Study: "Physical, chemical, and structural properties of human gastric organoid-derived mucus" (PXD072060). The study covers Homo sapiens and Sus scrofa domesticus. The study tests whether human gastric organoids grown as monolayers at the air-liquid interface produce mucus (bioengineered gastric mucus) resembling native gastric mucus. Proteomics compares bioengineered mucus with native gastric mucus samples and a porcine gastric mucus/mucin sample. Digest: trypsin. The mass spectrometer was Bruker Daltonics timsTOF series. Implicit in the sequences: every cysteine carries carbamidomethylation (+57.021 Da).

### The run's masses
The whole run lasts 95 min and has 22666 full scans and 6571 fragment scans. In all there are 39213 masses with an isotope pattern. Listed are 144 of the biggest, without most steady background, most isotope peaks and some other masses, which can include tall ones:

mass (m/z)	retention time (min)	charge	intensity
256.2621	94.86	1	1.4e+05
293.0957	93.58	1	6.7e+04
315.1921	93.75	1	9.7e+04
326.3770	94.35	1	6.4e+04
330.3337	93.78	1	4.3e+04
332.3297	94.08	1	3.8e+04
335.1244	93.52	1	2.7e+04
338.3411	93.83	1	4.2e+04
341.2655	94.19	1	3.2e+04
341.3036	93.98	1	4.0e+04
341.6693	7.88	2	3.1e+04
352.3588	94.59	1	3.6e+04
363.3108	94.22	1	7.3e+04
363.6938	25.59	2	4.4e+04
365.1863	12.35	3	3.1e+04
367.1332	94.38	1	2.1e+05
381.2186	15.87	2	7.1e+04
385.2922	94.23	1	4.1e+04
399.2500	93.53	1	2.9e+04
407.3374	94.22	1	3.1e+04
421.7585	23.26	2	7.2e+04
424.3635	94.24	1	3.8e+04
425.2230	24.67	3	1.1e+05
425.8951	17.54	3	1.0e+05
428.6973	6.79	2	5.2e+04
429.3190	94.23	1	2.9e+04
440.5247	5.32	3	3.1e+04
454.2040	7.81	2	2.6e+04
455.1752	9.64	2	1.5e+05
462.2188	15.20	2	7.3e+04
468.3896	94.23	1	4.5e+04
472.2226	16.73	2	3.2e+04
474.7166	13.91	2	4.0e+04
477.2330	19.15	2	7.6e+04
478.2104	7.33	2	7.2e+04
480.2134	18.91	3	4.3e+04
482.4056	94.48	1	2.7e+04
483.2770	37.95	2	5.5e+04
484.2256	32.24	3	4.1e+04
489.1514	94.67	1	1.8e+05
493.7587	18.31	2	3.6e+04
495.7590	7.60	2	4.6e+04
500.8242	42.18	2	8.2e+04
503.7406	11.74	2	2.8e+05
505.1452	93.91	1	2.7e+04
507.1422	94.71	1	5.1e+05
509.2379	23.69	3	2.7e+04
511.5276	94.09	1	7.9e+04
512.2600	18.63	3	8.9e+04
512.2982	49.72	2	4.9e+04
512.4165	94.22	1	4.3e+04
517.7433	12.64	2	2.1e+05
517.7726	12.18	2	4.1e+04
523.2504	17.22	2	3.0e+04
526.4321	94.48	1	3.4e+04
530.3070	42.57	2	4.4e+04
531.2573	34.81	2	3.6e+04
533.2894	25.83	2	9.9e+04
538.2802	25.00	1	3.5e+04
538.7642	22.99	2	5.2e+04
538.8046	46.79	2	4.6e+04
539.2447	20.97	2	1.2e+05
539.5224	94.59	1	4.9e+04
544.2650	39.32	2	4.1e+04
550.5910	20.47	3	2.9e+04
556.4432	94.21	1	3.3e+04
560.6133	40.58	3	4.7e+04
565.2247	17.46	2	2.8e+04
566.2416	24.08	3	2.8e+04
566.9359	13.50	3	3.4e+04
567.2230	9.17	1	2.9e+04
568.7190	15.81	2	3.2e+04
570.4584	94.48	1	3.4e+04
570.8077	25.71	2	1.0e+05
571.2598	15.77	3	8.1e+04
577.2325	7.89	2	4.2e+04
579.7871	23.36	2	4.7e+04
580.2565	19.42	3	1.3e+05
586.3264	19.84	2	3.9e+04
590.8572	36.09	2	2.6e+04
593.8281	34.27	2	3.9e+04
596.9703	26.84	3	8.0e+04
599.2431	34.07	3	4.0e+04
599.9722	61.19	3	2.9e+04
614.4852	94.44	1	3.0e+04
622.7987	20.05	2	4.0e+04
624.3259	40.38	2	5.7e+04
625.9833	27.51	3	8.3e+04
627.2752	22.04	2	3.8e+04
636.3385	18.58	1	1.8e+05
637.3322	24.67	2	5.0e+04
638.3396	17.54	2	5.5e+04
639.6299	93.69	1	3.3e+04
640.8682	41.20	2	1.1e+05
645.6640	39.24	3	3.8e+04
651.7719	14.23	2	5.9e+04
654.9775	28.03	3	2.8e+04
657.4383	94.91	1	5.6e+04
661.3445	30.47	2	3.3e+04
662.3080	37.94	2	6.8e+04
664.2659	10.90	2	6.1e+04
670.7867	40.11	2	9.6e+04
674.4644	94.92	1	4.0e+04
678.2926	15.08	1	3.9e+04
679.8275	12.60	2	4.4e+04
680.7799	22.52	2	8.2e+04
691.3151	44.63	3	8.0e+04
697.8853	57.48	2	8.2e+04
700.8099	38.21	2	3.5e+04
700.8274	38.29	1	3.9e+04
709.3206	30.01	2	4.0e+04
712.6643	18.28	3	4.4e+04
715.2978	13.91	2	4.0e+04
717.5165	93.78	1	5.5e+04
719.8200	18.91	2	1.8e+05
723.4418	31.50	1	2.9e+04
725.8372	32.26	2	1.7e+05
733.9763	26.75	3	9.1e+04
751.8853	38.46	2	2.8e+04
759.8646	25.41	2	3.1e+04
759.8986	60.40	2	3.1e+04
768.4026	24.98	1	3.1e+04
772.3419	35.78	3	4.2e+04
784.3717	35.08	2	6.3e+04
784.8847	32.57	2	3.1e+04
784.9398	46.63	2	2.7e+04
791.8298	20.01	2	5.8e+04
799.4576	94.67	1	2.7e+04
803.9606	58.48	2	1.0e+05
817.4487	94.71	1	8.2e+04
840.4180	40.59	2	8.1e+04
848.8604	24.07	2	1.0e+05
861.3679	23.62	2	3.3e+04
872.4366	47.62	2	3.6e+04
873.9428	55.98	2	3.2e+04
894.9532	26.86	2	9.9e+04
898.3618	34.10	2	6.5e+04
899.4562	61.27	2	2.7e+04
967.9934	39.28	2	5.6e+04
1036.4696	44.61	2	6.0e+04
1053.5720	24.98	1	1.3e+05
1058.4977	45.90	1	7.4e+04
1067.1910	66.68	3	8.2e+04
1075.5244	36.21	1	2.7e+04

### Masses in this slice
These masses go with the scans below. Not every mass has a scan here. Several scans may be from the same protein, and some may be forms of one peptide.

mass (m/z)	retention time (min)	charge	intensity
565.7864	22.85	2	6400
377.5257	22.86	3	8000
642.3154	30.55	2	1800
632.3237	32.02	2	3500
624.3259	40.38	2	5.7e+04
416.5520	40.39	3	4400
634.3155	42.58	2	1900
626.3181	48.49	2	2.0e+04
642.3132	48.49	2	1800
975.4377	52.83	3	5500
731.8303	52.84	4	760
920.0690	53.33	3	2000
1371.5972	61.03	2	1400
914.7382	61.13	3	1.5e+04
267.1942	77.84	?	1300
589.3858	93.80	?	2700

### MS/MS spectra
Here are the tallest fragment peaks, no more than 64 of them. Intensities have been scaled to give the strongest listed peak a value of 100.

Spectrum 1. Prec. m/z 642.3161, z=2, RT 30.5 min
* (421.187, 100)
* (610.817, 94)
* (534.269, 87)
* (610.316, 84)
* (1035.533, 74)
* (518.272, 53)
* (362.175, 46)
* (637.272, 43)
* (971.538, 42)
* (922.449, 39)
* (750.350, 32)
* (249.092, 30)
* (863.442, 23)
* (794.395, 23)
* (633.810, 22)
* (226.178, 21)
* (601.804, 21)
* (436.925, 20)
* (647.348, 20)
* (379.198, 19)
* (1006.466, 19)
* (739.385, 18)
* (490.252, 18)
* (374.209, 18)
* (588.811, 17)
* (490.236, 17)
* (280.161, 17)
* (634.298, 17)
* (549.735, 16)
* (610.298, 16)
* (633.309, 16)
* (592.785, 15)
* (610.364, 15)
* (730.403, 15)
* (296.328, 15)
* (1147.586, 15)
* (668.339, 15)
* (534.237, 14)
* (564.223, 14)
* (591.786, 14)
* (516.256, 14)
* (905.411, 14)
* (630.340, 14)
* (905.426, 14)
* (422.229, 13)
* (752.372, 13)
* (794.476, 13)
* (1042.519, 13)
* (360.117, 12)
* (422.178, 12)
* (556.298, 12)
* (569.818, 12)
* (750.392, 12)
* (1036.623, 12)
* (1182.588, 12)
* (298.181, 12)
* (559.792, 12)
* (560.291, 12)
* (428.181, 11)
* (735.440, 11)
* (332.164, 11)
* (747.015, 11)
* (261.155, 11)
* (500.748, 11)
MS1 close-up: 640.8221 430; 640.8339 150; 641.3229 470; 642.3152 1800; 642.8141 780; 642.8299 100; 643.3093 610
Assignment: TM[+15.9949]LQM[+15.9949]ILCNK
ID confidence: firm
Fragment matches:
y_2: 261.16
y_3: 421.19
y_4: 534.27
y_5: 647.35
y_6: 794.40
y_7: 922.45
y_8: 1035.53
y_8^2: 518.27
y_9: 1182.59
y_9^2: 591.79
b_2: 249.09
b_3: 362.18
b_4: 490.24
b_5: 637.27
b_6: 750.35
b_7: 863.44
y_5-NH3: 630.34
y_7-NH3: 905.43
y_8-CH4SO: 971.54
y_9-CH4SO^2: 559.79
prec-CH4SO^2: 610.32
prec-H2O^2: 633.31
prec-NH3^2: 633.81
internal-M[+15.9949]IL: 374.21
y_9-CH4SO^2+i: 560.29
prec-CH4SO^2+i: 610.82

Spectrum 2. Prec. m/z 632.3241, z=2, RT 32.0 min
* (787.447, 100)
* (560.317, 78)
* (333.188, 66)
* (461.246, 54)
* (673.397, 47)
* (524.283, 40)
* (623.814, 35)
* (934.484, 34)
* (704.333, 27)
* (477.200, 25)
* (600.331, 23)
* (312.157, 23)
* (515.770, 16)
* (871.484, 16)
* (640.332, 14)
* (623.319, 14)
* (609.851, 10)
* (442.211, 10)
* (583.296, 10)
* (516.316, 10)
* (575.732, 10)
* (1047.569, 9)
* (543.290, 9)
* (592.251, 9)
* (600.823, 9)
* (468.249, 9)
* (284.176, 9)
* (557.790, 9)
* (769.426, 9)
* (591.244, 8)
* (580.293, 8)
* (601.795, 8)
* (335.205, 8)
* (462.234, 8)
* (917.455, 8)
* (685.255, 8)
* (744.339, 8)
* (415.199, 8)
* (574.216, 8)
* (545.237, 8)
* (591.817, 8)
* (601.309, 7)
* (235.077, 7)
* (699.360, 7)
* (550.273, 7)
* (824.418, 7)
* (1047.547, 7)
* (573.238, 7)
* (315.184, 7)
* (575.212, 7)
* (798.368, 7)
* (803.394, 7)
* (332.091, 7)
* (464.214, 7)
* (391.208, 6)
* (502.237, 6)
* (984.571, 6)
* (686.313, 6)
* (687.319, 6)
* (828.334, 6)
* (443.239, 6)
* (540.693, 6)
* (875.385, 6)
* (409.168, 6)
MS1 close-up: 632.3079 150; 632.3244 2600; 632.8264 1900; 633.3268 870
Assignment: DTLM[+15.9949]NLVQGTR
ID confidence: firm
Fragment matches:
y_3: 333.19
y_4: 461.25
y_5: 560.32
y_6: 673.40
y_7: 787.45
y_8: 934.48
y_9: 1047.57
y_9^2: 524.28
b_4: 477.20
b_5: 591.24
b_6: 704.33
b_7: 803.39
y_4-H2O: 443.24
y_5-NH3: 543.29
y_7-H2O: 769.43
y_8-NH3: 917.46
y_9-NH3^2: 515.77
b_3-H2O: 312.16
b_5-H2O: 573.24
b_5-NH3: 574.22
b_6-CH4SO: 640.33
b_6-H2O: 686.31
prec-H2O^2: 623.32
prec-NH3^2: 623.81

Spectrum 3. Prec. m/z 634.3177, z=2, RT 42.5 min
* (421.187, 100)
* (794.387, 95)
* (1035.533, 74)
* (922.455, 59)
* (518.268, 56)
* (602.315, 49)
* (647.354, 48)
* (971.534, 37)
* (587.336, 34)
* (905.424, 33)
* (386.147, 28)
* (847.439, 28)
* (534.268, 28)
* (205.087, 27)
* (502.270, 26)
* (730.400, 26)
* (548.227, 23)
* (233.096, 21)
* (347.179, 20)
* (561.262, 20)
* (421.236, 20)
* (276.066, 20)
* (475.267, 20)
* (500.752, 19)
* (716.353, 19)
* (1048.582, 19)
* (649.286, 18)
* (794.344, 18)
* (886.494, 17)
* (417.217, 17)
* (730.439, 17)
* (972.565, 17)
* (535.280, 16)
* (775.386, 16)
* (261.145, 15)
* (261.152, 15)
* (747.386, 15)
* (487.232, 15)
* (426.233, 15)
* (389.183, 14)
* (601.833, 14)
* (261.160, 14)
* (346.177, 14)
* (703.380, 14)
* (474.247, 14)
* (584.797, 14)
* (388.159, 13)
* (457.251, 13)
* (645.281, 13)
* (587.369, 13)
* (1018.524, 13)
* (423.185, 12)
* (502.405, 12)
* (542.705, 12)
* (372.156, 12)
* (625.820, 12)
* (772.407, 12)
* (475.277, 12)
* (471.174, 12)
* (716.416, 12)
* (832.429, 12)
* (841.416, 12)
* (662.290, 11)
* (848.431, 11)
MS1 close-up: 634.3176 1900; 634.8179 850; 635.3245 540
Against scan 1, the neutral mass is about 16.00 Da lighter. The peaks in common include scan 1's y_2, y_3, y_4, y_5, y_6, y_7, y_8 and y_8^2. Shifted by that mass: that scan's b_2 to 233.10, b_3 to 346.18, b_4 to 474.25, b_7 to 847.44.
Assignment: TMLQM[+15.9949]ILCNK
ID confidence: firm
Fragment matches:
y_2: 261.15
y_3: 421.19
y_4: 534.27
y_5: 647.35
y_6: 794.39
y_7: 922.46
y_8: 1035.53
y_8^2: 518.27
b_2: 233.10
b_3: 346.18
b_4: 474.25
b_7: 847.44
y_6-NH3^2: 389.18
y_7-NH3: 905.42
y_8-CH4SO: 971.53
y_8-NH3: 1018.52
b_6-H2O: 716.35
prec-CH4SO^2: 602.32
internal-LQM[+15.9949]I: 502.27

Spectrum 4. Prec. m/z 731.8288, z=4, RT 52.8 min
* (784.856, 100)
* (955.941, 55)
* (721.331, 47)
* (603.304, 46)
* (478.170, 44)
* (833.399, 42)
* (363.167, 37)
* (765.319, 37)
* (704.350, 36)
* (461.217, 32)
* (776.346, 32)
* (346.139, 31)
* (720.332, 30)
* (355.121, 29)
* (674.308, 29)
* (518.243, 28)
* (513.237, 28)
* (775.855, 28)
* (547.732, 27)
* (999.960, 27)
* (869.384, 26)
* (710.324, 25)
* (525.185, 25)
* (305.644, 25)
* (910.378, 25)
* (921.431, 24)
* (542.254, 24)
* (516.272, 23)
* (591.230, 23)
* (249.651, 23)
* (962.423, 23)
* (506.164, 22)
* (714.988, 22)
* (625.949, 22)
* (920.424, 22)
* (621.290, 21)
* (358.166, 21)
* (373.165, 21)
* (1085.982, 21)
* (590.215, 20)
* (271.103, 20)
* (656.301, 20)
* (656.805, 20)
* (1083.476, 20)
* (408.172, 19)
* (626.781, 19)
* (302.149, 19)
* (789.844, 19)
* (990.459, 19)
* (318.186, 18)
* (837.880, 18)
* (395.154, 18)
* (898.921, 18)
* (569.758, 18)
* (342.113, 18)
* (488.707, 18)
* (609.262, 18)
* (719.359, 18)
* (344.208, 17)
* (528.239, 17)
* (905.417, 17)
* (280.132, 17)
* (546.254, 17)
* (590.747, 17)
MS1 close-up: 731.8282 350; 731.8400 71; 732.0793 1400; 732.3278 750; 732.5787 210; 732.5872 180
Assignment: EAYCLQYSNNLQEDIYSETSGHFR
ID confidence: good
Fragment matches:
y_4: 516.27
y_5: 603.30
y_5^2: 302.15
y_6: 704.35
y_7: 833.40
y_8: 920.42
y_9: 1083.48
y_9^2: 542.25
y_11^2: 656.30
y_13^2: 784.86
b_6: 765.32
y_13-H2O^2: 775.86
y_13-NH3^2: 776.35
y_17-NH3^2: 990.46
b_3-H2O: 346.14
b_4-H2O: 506.16
b_7-H2O: 910.38
y_11^2+i: 656.81
y_8+i: 921.43

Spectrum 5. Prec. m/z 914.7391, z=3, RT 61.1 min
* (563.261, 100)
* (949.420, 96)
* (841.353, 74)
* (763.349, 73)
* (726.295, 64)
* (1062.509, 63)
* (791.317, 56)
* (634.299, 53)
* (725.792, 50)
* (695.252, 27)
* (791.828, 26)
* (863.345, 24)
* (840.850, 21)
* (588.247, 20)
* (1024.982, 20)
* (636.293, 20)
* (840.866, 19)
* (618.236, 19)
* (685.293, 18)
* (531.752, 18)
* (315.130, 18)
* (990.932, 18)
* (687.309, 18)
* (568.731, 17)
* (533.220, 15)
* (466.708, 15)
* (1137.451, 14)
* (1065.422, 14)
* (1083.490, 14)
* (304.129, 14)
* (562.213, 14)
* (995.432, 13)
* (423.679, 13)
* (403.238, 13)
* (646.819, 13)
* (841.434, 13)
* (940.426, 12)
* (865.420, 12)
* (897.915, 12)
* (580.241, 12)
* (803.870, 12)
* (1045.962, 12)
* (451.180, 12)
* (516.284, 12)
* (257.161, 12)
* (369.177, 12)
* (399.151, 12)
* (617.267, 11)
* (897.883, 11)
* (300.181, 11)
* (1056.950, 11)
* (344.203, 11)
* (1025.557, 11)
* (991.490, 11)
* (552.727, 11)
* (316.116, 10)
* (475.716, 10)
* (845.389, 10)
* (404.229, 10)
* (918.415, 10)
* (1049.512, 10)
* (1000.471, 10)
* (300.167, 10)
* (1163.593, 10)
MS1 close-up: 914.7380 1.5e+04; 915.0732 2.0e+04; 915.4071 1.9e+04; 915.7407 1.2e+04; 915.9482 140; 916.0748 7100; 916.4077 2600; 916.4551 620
Assignment: EEGYTDPAMAAQDAMVLWEACQQK
ID confidence: good
Fragment matches:
y_4: 563.26
y_5: 634.30
y_6: 763.35
y_7: 949.42
y_8: 1062.51
y_8^2: 531.75
y_10^2: 646.82
y_13^2: 803.87
y_16^2: 940.43
b_3: 316.12
b_6: 695.25
b_8: 863.35
b_10: 1065.42
y_2-H2O: 257.16
y_5-NH3: 617.27
y_7-NH3^2: 466.71
b_5-H2O: 562.21
internal-AQD: 315.13
internal-MVL: 344.20
internal-EGYT: 451.18

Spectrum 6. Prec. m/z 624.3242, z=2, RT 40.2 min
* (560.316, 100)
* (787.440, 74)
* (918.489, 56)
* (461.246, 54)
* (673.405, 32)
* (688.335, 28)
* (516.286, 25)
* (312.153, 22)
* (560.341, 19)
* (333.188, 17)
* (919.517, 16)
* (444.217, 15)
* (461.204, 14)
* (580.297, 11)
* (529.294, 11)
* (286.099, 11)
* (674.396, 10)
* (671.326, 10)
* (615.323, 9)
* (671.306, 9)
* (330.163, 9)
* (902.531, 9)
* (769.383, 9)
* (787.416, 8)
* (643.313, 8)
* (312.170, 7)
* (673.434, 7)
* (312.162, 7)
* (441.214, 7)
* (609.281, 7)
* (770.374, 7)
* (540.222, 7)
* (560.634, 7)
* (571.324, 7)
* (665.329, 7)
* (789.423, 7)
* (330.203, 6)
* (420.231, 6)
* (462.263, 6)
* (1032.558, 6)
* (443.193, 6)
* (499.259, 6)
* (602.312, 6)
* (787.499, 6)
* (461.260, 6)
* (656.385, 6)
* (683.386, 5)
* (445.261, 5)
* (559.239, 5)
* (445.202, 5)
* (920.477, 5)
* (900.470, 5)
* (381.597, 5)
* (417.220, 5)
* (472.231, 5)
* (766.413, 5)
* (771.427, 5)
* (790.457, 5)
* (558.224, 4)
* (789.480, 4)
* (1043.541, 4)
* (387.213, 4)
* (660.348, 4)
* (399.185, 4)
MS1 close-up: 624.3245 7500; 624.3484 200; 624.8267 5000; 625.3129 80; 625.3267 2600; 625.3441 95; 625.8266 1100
Against scan 2, the neutral mass is about 16.00 Da lighter. The peaks in common include scan 2's y_3, y_4, y_5, y_6 and y_7. Shifted by that mass, divided by the ion's charge: that scan's b_4 to 461.20, b_6 to 688.34, y_8 to 918.49, y_9^2 to 516.29.
Assignment: DTLMNLVQGTR
ID confidence: firm
Fragment matches:
y_3: 333.19
y_4: 461.25
y_5: 560.32
y_6: 673.41
y_7: 787.44
y_8: 918.49
y_9^2: 516.29
b_3: 330.16
b_4: 461.20
b_6: 688.34
y_4-NH3: 444.22
y_8-H2O: 900.47
b_3-H2O: 312.15
b_4-H2O: 443.19
b_5-NH3: 558.22
b_6-NH3: 671.31
b_7-H2O: 769.38
b_7-NH3: 770.37
prec-H2O^2: 615.32

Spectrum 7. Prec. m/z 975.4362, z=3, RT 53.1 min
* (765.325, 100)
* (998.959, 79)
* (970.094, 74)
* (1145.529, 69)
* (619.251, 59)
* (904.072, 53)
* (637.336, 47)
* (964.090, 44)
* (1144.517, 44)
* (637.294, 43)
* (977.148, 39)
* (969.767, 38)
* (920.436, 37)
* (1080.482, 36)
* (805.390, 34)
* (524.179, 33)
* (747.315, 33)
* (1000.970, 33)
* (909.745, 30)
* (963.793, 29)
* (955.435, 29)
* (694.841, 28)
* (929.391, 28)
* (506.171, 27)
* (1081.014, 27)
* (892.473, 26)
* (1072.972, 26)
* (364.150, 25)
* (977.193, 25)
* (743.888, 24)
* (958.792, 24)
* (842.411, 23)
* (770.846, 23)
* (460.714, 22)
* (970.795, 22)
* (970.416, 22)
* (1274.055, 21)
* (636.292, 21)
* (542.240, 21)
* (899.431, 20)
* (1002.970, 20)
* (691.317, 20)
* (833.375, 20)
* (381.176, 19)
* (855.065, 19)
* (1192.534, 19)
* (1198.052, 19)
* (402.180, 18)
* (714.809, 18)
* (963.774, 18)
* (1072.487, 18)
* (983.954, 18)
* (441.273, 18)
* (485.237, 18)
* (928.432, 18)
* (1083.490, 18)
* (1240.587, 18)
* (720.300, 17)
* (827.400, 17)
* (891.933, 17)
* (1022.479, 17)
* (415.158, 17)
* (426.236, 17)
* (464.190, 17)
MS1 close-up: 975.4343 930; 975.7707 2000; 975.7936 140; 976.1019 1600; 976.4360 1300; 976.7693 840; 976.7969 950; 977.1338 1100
The same neutral mass as scan 4, in a different charge state and at about the same time. Shared peaks include scan 4's b_6, y_8 and y_9.
Assignment: EAYCLQYSNNLQEDIYSETSGHFR
ID confidence: good
Fragment matches:
y_7: 833.38
y_8: 920.44
y_8^2: 460.71
y_9: 1083.49
y_9^2: 542.24
y_16^2: 955.44
y_17^2: 998.96
y_18^2: 1080.48
y_19^2: 1144.52
b_3: 364.15
b_4: 524.18
b_6: 765.33
y_20-NH3^2: 1192.53
b_4-H2O: 506.17
b_5-H2O: 619.25
b_6-H2O: 747.32
prec-NH3^3: 969.77
internal-CLQ: 402.18
internal-NLQE: 485.24
prec-NH3^3+i: 970.09

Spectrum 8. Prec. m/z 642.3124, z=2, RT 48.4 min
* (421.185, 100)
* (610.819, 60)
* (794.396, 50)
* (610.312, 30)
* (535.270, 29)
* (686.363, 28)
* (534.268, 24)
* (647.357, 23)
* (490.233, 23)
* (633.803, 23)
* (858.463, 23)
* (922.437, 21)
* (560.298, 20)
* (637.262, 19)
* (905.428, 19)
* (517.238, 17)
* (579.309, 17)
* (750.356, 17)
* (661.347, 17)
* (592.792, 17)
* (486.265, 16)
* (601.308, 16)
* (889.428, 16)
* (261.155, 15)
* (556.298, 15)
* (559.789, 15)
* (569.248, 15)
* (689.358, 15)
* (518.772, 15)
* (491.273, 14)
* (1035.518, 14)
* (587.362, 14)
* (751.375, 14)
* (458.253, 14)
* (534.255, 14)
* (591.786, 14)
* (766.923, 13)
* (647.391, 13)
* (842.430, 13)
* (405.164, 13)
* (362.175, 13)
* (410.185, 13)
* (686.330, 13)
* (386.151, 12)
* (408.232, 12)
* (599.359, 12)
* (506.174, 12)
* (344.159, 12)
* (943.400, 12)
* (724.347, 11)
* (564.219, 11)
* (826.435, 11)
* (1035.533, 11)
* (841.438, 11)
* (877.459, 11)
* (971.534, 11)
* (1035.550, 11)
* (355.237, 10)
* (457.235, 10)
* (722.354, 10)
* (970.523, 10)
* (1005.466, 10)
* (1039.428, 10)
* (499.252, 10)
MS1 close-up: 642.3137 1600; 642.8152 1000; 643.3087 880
Same precursor as scan 1, but 18 min later. Shared peaks include that scan's y_2, y_3, y_4, y_5, y_6, y_7, y_8 and y_9^2.
Assignment: TM[+15.9949]LQM[+15.9949]ILCNK
ID confidence: firm
Fragment matches:
y_2: 261.16
y_3: 421.19
y_4: 534.27
y_5: 647.36
y_6: 794.40
y_7: 922.44
y_8: 1035.53
y_9^2: 591.79
b_3: 362.18
b_4: 490.23
b_5: 637.26
b_6: 750.36
y_4-NH3: 517.24
y_7-NH3: 905.43
y_8-CH4SO: 971.53
y_9-CH4SO^2: 559.79
b_3-H2O: 344.16
b_8-H2O: 1005.47
a_6: 722.35
prec-CH4SO^2: 610.31
prec-NH3^2: 633.80

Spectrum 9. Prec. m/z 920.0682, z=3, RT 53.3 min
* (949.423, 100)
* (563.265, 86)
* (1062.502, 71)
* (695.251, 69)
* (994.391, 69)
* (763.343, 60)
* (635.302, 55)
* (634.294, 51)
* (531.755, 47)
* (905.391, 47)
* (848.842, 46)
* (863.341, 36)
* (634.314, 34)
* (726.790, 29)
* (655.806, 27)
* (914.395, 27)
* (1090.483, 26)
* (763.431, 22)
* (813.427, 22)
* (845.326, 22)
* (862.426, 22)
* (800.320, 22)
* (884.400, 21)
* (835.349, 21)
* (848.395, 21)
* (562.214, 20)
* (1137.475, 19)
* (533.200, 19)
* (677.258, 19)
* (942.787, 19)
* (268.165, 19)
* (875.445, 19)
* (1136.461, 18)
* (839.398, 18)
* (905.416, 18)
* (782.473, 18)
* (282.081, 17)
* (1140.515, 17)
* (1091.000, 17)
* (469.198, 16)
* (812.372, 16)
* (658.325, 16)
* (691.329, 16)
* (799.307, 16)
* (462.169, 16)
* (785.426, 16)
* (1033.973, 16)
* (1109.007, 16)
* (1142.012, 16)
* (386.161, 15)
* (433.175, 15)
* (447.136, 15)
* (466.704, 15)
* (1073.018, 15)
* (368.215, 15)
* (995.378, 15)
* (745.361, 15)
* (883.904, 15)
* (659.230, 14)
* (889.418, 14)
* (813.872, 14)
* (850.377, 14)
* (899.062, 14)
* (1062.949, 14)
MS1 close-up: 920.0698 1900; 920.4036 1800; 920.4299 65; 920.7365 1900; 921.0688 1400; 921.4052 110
Relative to scan 5, the neutral mass is about 15.99 Da heavier. The peaks in common include scan 5's b_6, b_8, y_4, y_5, y_6, y_7, y_8 and y_8^2.
Assignment: EEGYTDPAMAAQDAM[+15.9949]VLWEACQQK
ID confidence: good
Fragment matches:
y_4: 563.27
y_5: 634.29
y_6: 763.34
y_7: 949.42
y_8: 1062.50
y_8^2: 531.76
y_20^2: 1140.52
b_6: 695.25
b_8: 863.34
b_9: 994.39
b_11: 1136.46
y_7-NH3^2: 466.70
b_5-H2O: 562.21
b_8-H2O: 845.33
a_8: 835.35
prec-NH3^3: 914.40
internal-DAM[+15.9949]V: 433.18
internal-QDAM[+15.9949]: 462.17
b_11+i: 1137.48

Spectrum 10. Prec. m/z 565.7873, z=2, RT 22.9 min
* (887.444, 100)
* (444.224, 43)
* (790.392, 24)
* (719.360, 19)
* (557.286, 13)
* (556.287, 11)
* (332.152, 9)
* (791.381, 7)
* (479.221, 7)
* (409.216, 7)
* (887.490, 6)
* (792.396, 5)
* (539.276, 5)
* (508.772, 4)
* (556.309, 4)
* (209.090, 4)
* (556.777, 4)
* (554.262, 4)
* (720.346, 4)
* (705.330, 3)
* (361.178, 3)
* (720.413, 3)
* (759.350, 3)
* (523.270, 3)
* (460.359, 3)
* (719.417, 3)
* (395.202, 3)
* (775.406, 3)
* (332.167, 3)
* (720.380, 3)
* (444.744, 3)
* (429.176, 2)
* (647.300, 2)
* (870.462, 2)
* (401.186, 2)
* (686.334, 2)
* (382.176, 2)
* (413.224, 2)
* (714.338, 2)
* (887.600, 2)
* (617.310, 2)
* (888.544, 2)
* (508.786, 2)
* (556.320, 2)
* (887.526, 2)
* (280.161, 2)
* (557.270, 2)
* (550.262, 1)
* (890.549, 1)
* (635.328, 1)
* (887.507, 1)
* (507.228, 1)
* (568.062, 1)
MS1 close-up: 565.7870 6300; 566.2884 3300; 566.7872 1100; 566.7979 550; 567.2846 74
Assignment: DKPAYFAYR
ID confidence: firm
Fragment matches:
y_3: 409.22
y_4: 556.29
y_5: 719.36
y_6: 790.39
y_7: 887.44
y_7^2: 444.22
b_6-NH3: 705.33
prec-H2O^2: 556.78
prec-NH3^2: 557.27
internal-AYF: 382.18

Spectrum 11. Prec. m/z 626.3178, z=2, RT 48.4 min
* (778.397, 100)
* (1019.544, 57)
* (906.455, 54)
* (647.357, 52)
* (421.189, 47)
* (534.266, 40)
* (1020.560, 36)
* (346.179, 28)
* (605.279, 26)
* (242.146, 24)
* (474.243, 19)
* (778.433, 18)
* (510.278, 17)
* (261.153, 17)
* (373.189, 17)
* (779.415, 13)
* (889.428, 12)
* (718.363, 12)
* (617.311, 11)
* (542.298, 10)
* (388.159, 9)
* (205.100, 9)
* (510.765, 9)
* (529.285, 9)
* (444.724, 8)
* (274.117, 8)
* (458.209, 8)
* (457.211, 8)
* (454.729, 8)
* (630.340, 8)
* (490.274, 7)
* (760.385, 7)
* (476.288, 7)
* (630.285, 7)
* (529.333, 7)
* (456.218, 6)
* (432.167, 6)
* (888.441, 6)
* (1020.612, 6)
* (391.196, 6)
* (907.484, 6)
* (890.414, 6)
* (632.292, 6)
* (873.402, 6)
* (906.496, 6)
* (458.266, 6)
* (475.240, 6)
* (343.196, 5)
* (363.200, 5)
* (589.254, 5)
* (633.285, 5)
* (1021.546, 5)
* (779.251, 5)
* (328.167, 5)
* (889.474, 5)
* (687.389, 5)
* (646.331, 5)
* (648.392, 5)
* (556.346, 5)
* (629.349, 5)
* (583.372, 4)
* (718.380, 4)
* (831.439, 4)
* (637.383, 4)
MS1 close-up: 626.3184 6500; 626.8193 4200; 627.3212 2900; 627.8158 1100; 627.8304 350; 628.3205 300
Against scan 3, the neutral mass is about 16.00 Da lighter. The peaks in common include scan 3's b_3, b_4, y_2, y_3, y_4 and y_5. Moved by the same mass, divided by the ion's charge: that scan's b_7 to 831.44, y_6 to 778.40, y_7 to 906.46, y_8 to 1019.54, y_8^2 to 510.28.
Assignment: TMLQMILCNK
ID confidence: firm
Fragment matches:
y_2: 261.15
y_3: 421.19
y_4: 534.27
y_5: 647.36
y_6: 778.40
y_7: 906.46
y_8: 1019.54
y_8^2: 510.28
b_3: 346.18
b_4: 474.24
b_5: 605.28
b_6: 718.36
b_7: 831.44
y_5-NH3: 630.34
y_7-NH3: 889.43
b_3-H2O: 328.17
b_4-NH3: 457.21
a_2: 205.10
prec-H2O^2: 617.31
internal-MLQ: 373.19

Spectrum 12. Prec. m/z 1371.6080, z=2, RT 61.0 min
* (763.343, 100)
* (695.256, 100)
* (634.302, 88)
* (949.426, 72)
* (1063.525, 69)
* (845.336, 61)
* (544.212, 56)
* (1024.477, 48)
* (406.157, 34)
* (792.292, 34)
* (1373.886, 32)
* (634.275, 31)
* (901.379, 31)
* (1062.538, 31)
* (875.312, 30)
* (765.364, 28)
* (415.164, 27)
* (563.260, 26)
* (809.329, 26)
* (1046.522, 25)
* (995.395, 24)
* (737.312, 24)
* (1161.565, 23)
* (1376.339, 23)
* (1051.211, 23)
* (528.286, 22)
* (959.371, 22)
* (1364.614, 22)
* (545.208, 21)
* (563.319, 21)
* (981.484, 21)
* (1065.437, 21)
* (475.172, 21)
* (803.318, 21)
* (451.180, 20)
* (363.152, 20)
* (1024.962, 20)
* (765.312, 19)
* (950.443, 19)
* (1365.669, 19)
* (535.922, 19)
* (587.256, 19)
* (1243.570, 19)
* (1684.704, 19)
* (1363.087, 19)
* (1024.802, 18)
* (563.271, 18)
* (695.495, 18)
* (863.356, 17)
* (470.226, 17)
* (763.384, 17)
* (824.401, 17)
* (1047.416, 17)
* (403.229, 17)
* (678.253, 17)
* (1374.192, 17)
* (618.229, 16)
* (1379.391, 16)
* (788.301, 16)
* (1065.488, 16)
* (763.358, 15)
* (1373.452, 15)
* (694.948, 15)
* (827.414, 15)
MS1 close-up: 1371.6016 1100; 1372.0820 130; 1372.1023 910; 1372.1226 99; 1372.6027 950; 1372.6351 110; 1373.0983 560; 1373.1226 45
Same neutral mass as scan 5, in a different charge state and at about the same time. The peaks in common include that scan's b_6, b_8, b_10, y_4, y_5, y_6 and y_7.
Assignment: EEGYTDPAMAAQDAMVLWEACQQK
ID confidence: good
Fragment matches:
y_3: 403.23
y_4: 563.26
y_5: 634.30
y_6: 763.34
y_7: 949.43
y_9: 1161.57
y_18^2: 1024.48
b_6: 695.26
b_7: 792.29
b_8: 863.36
b_10: 1065.44
b_8-H2O: 845.34
b_10-H2O: 1047.42
prec-NH3^2: 1363.09
internal-DPAM: 415.16
internal-VLWE: 528.29

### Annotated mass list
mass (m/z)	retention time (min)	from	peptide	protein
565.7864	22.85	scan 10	DKPAYFAYR	ANXA10
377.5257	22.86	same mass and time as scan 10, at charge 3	DKPAYFAYR	ANXA10
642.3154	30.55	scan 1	TM[+15.9949]LQM[+15.9949]ILCNK	ANXA10
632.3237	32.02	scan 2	DTLM[+15.9949]NLVQGTR	ANXA10
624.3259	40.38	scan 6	DTLMNLVQGTR	ANXA10
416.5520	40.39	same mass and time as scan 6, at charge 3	DTLMNLVQGTR	ANXA10
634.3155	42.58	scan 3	TMLQM[+15.9949]ILCNK	ANXA10
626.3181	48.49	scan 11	TMLQMILCNK	ANXA10
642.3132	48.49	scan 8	TM[+15.9949]LQM[+15.9949]ILCNK	ANXA10
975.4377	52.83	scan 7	EAYCLQYSNNLQEDIYSETSGHFR	ANXA10
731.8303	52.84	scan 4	EAYCLQYSNNLQEDIYSETSGHFR	ANXA10
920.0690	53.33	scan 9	EEGYTDPAMAAQDAM[+15.9949]VLWEACQQK	ANXA10
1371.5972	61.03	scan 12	EEGYTDPAMAAQDAMVLWEACQQK	ANXA10
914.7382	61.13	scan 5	EEGYTDPAMAAQDAMVLWEACQQK	ANXA10
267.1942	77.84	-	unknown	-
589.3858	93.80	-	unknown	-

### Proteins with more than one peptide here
- Scans 1, 2, 3, 4, 5, 6, 7, 8, 9, 10, 11 and 12: 5 peptides of Annexin A10 (ANXA10, Q9UJ72). These scans cover residues 129-187, 193-202 and 247-255 of its 324 residues.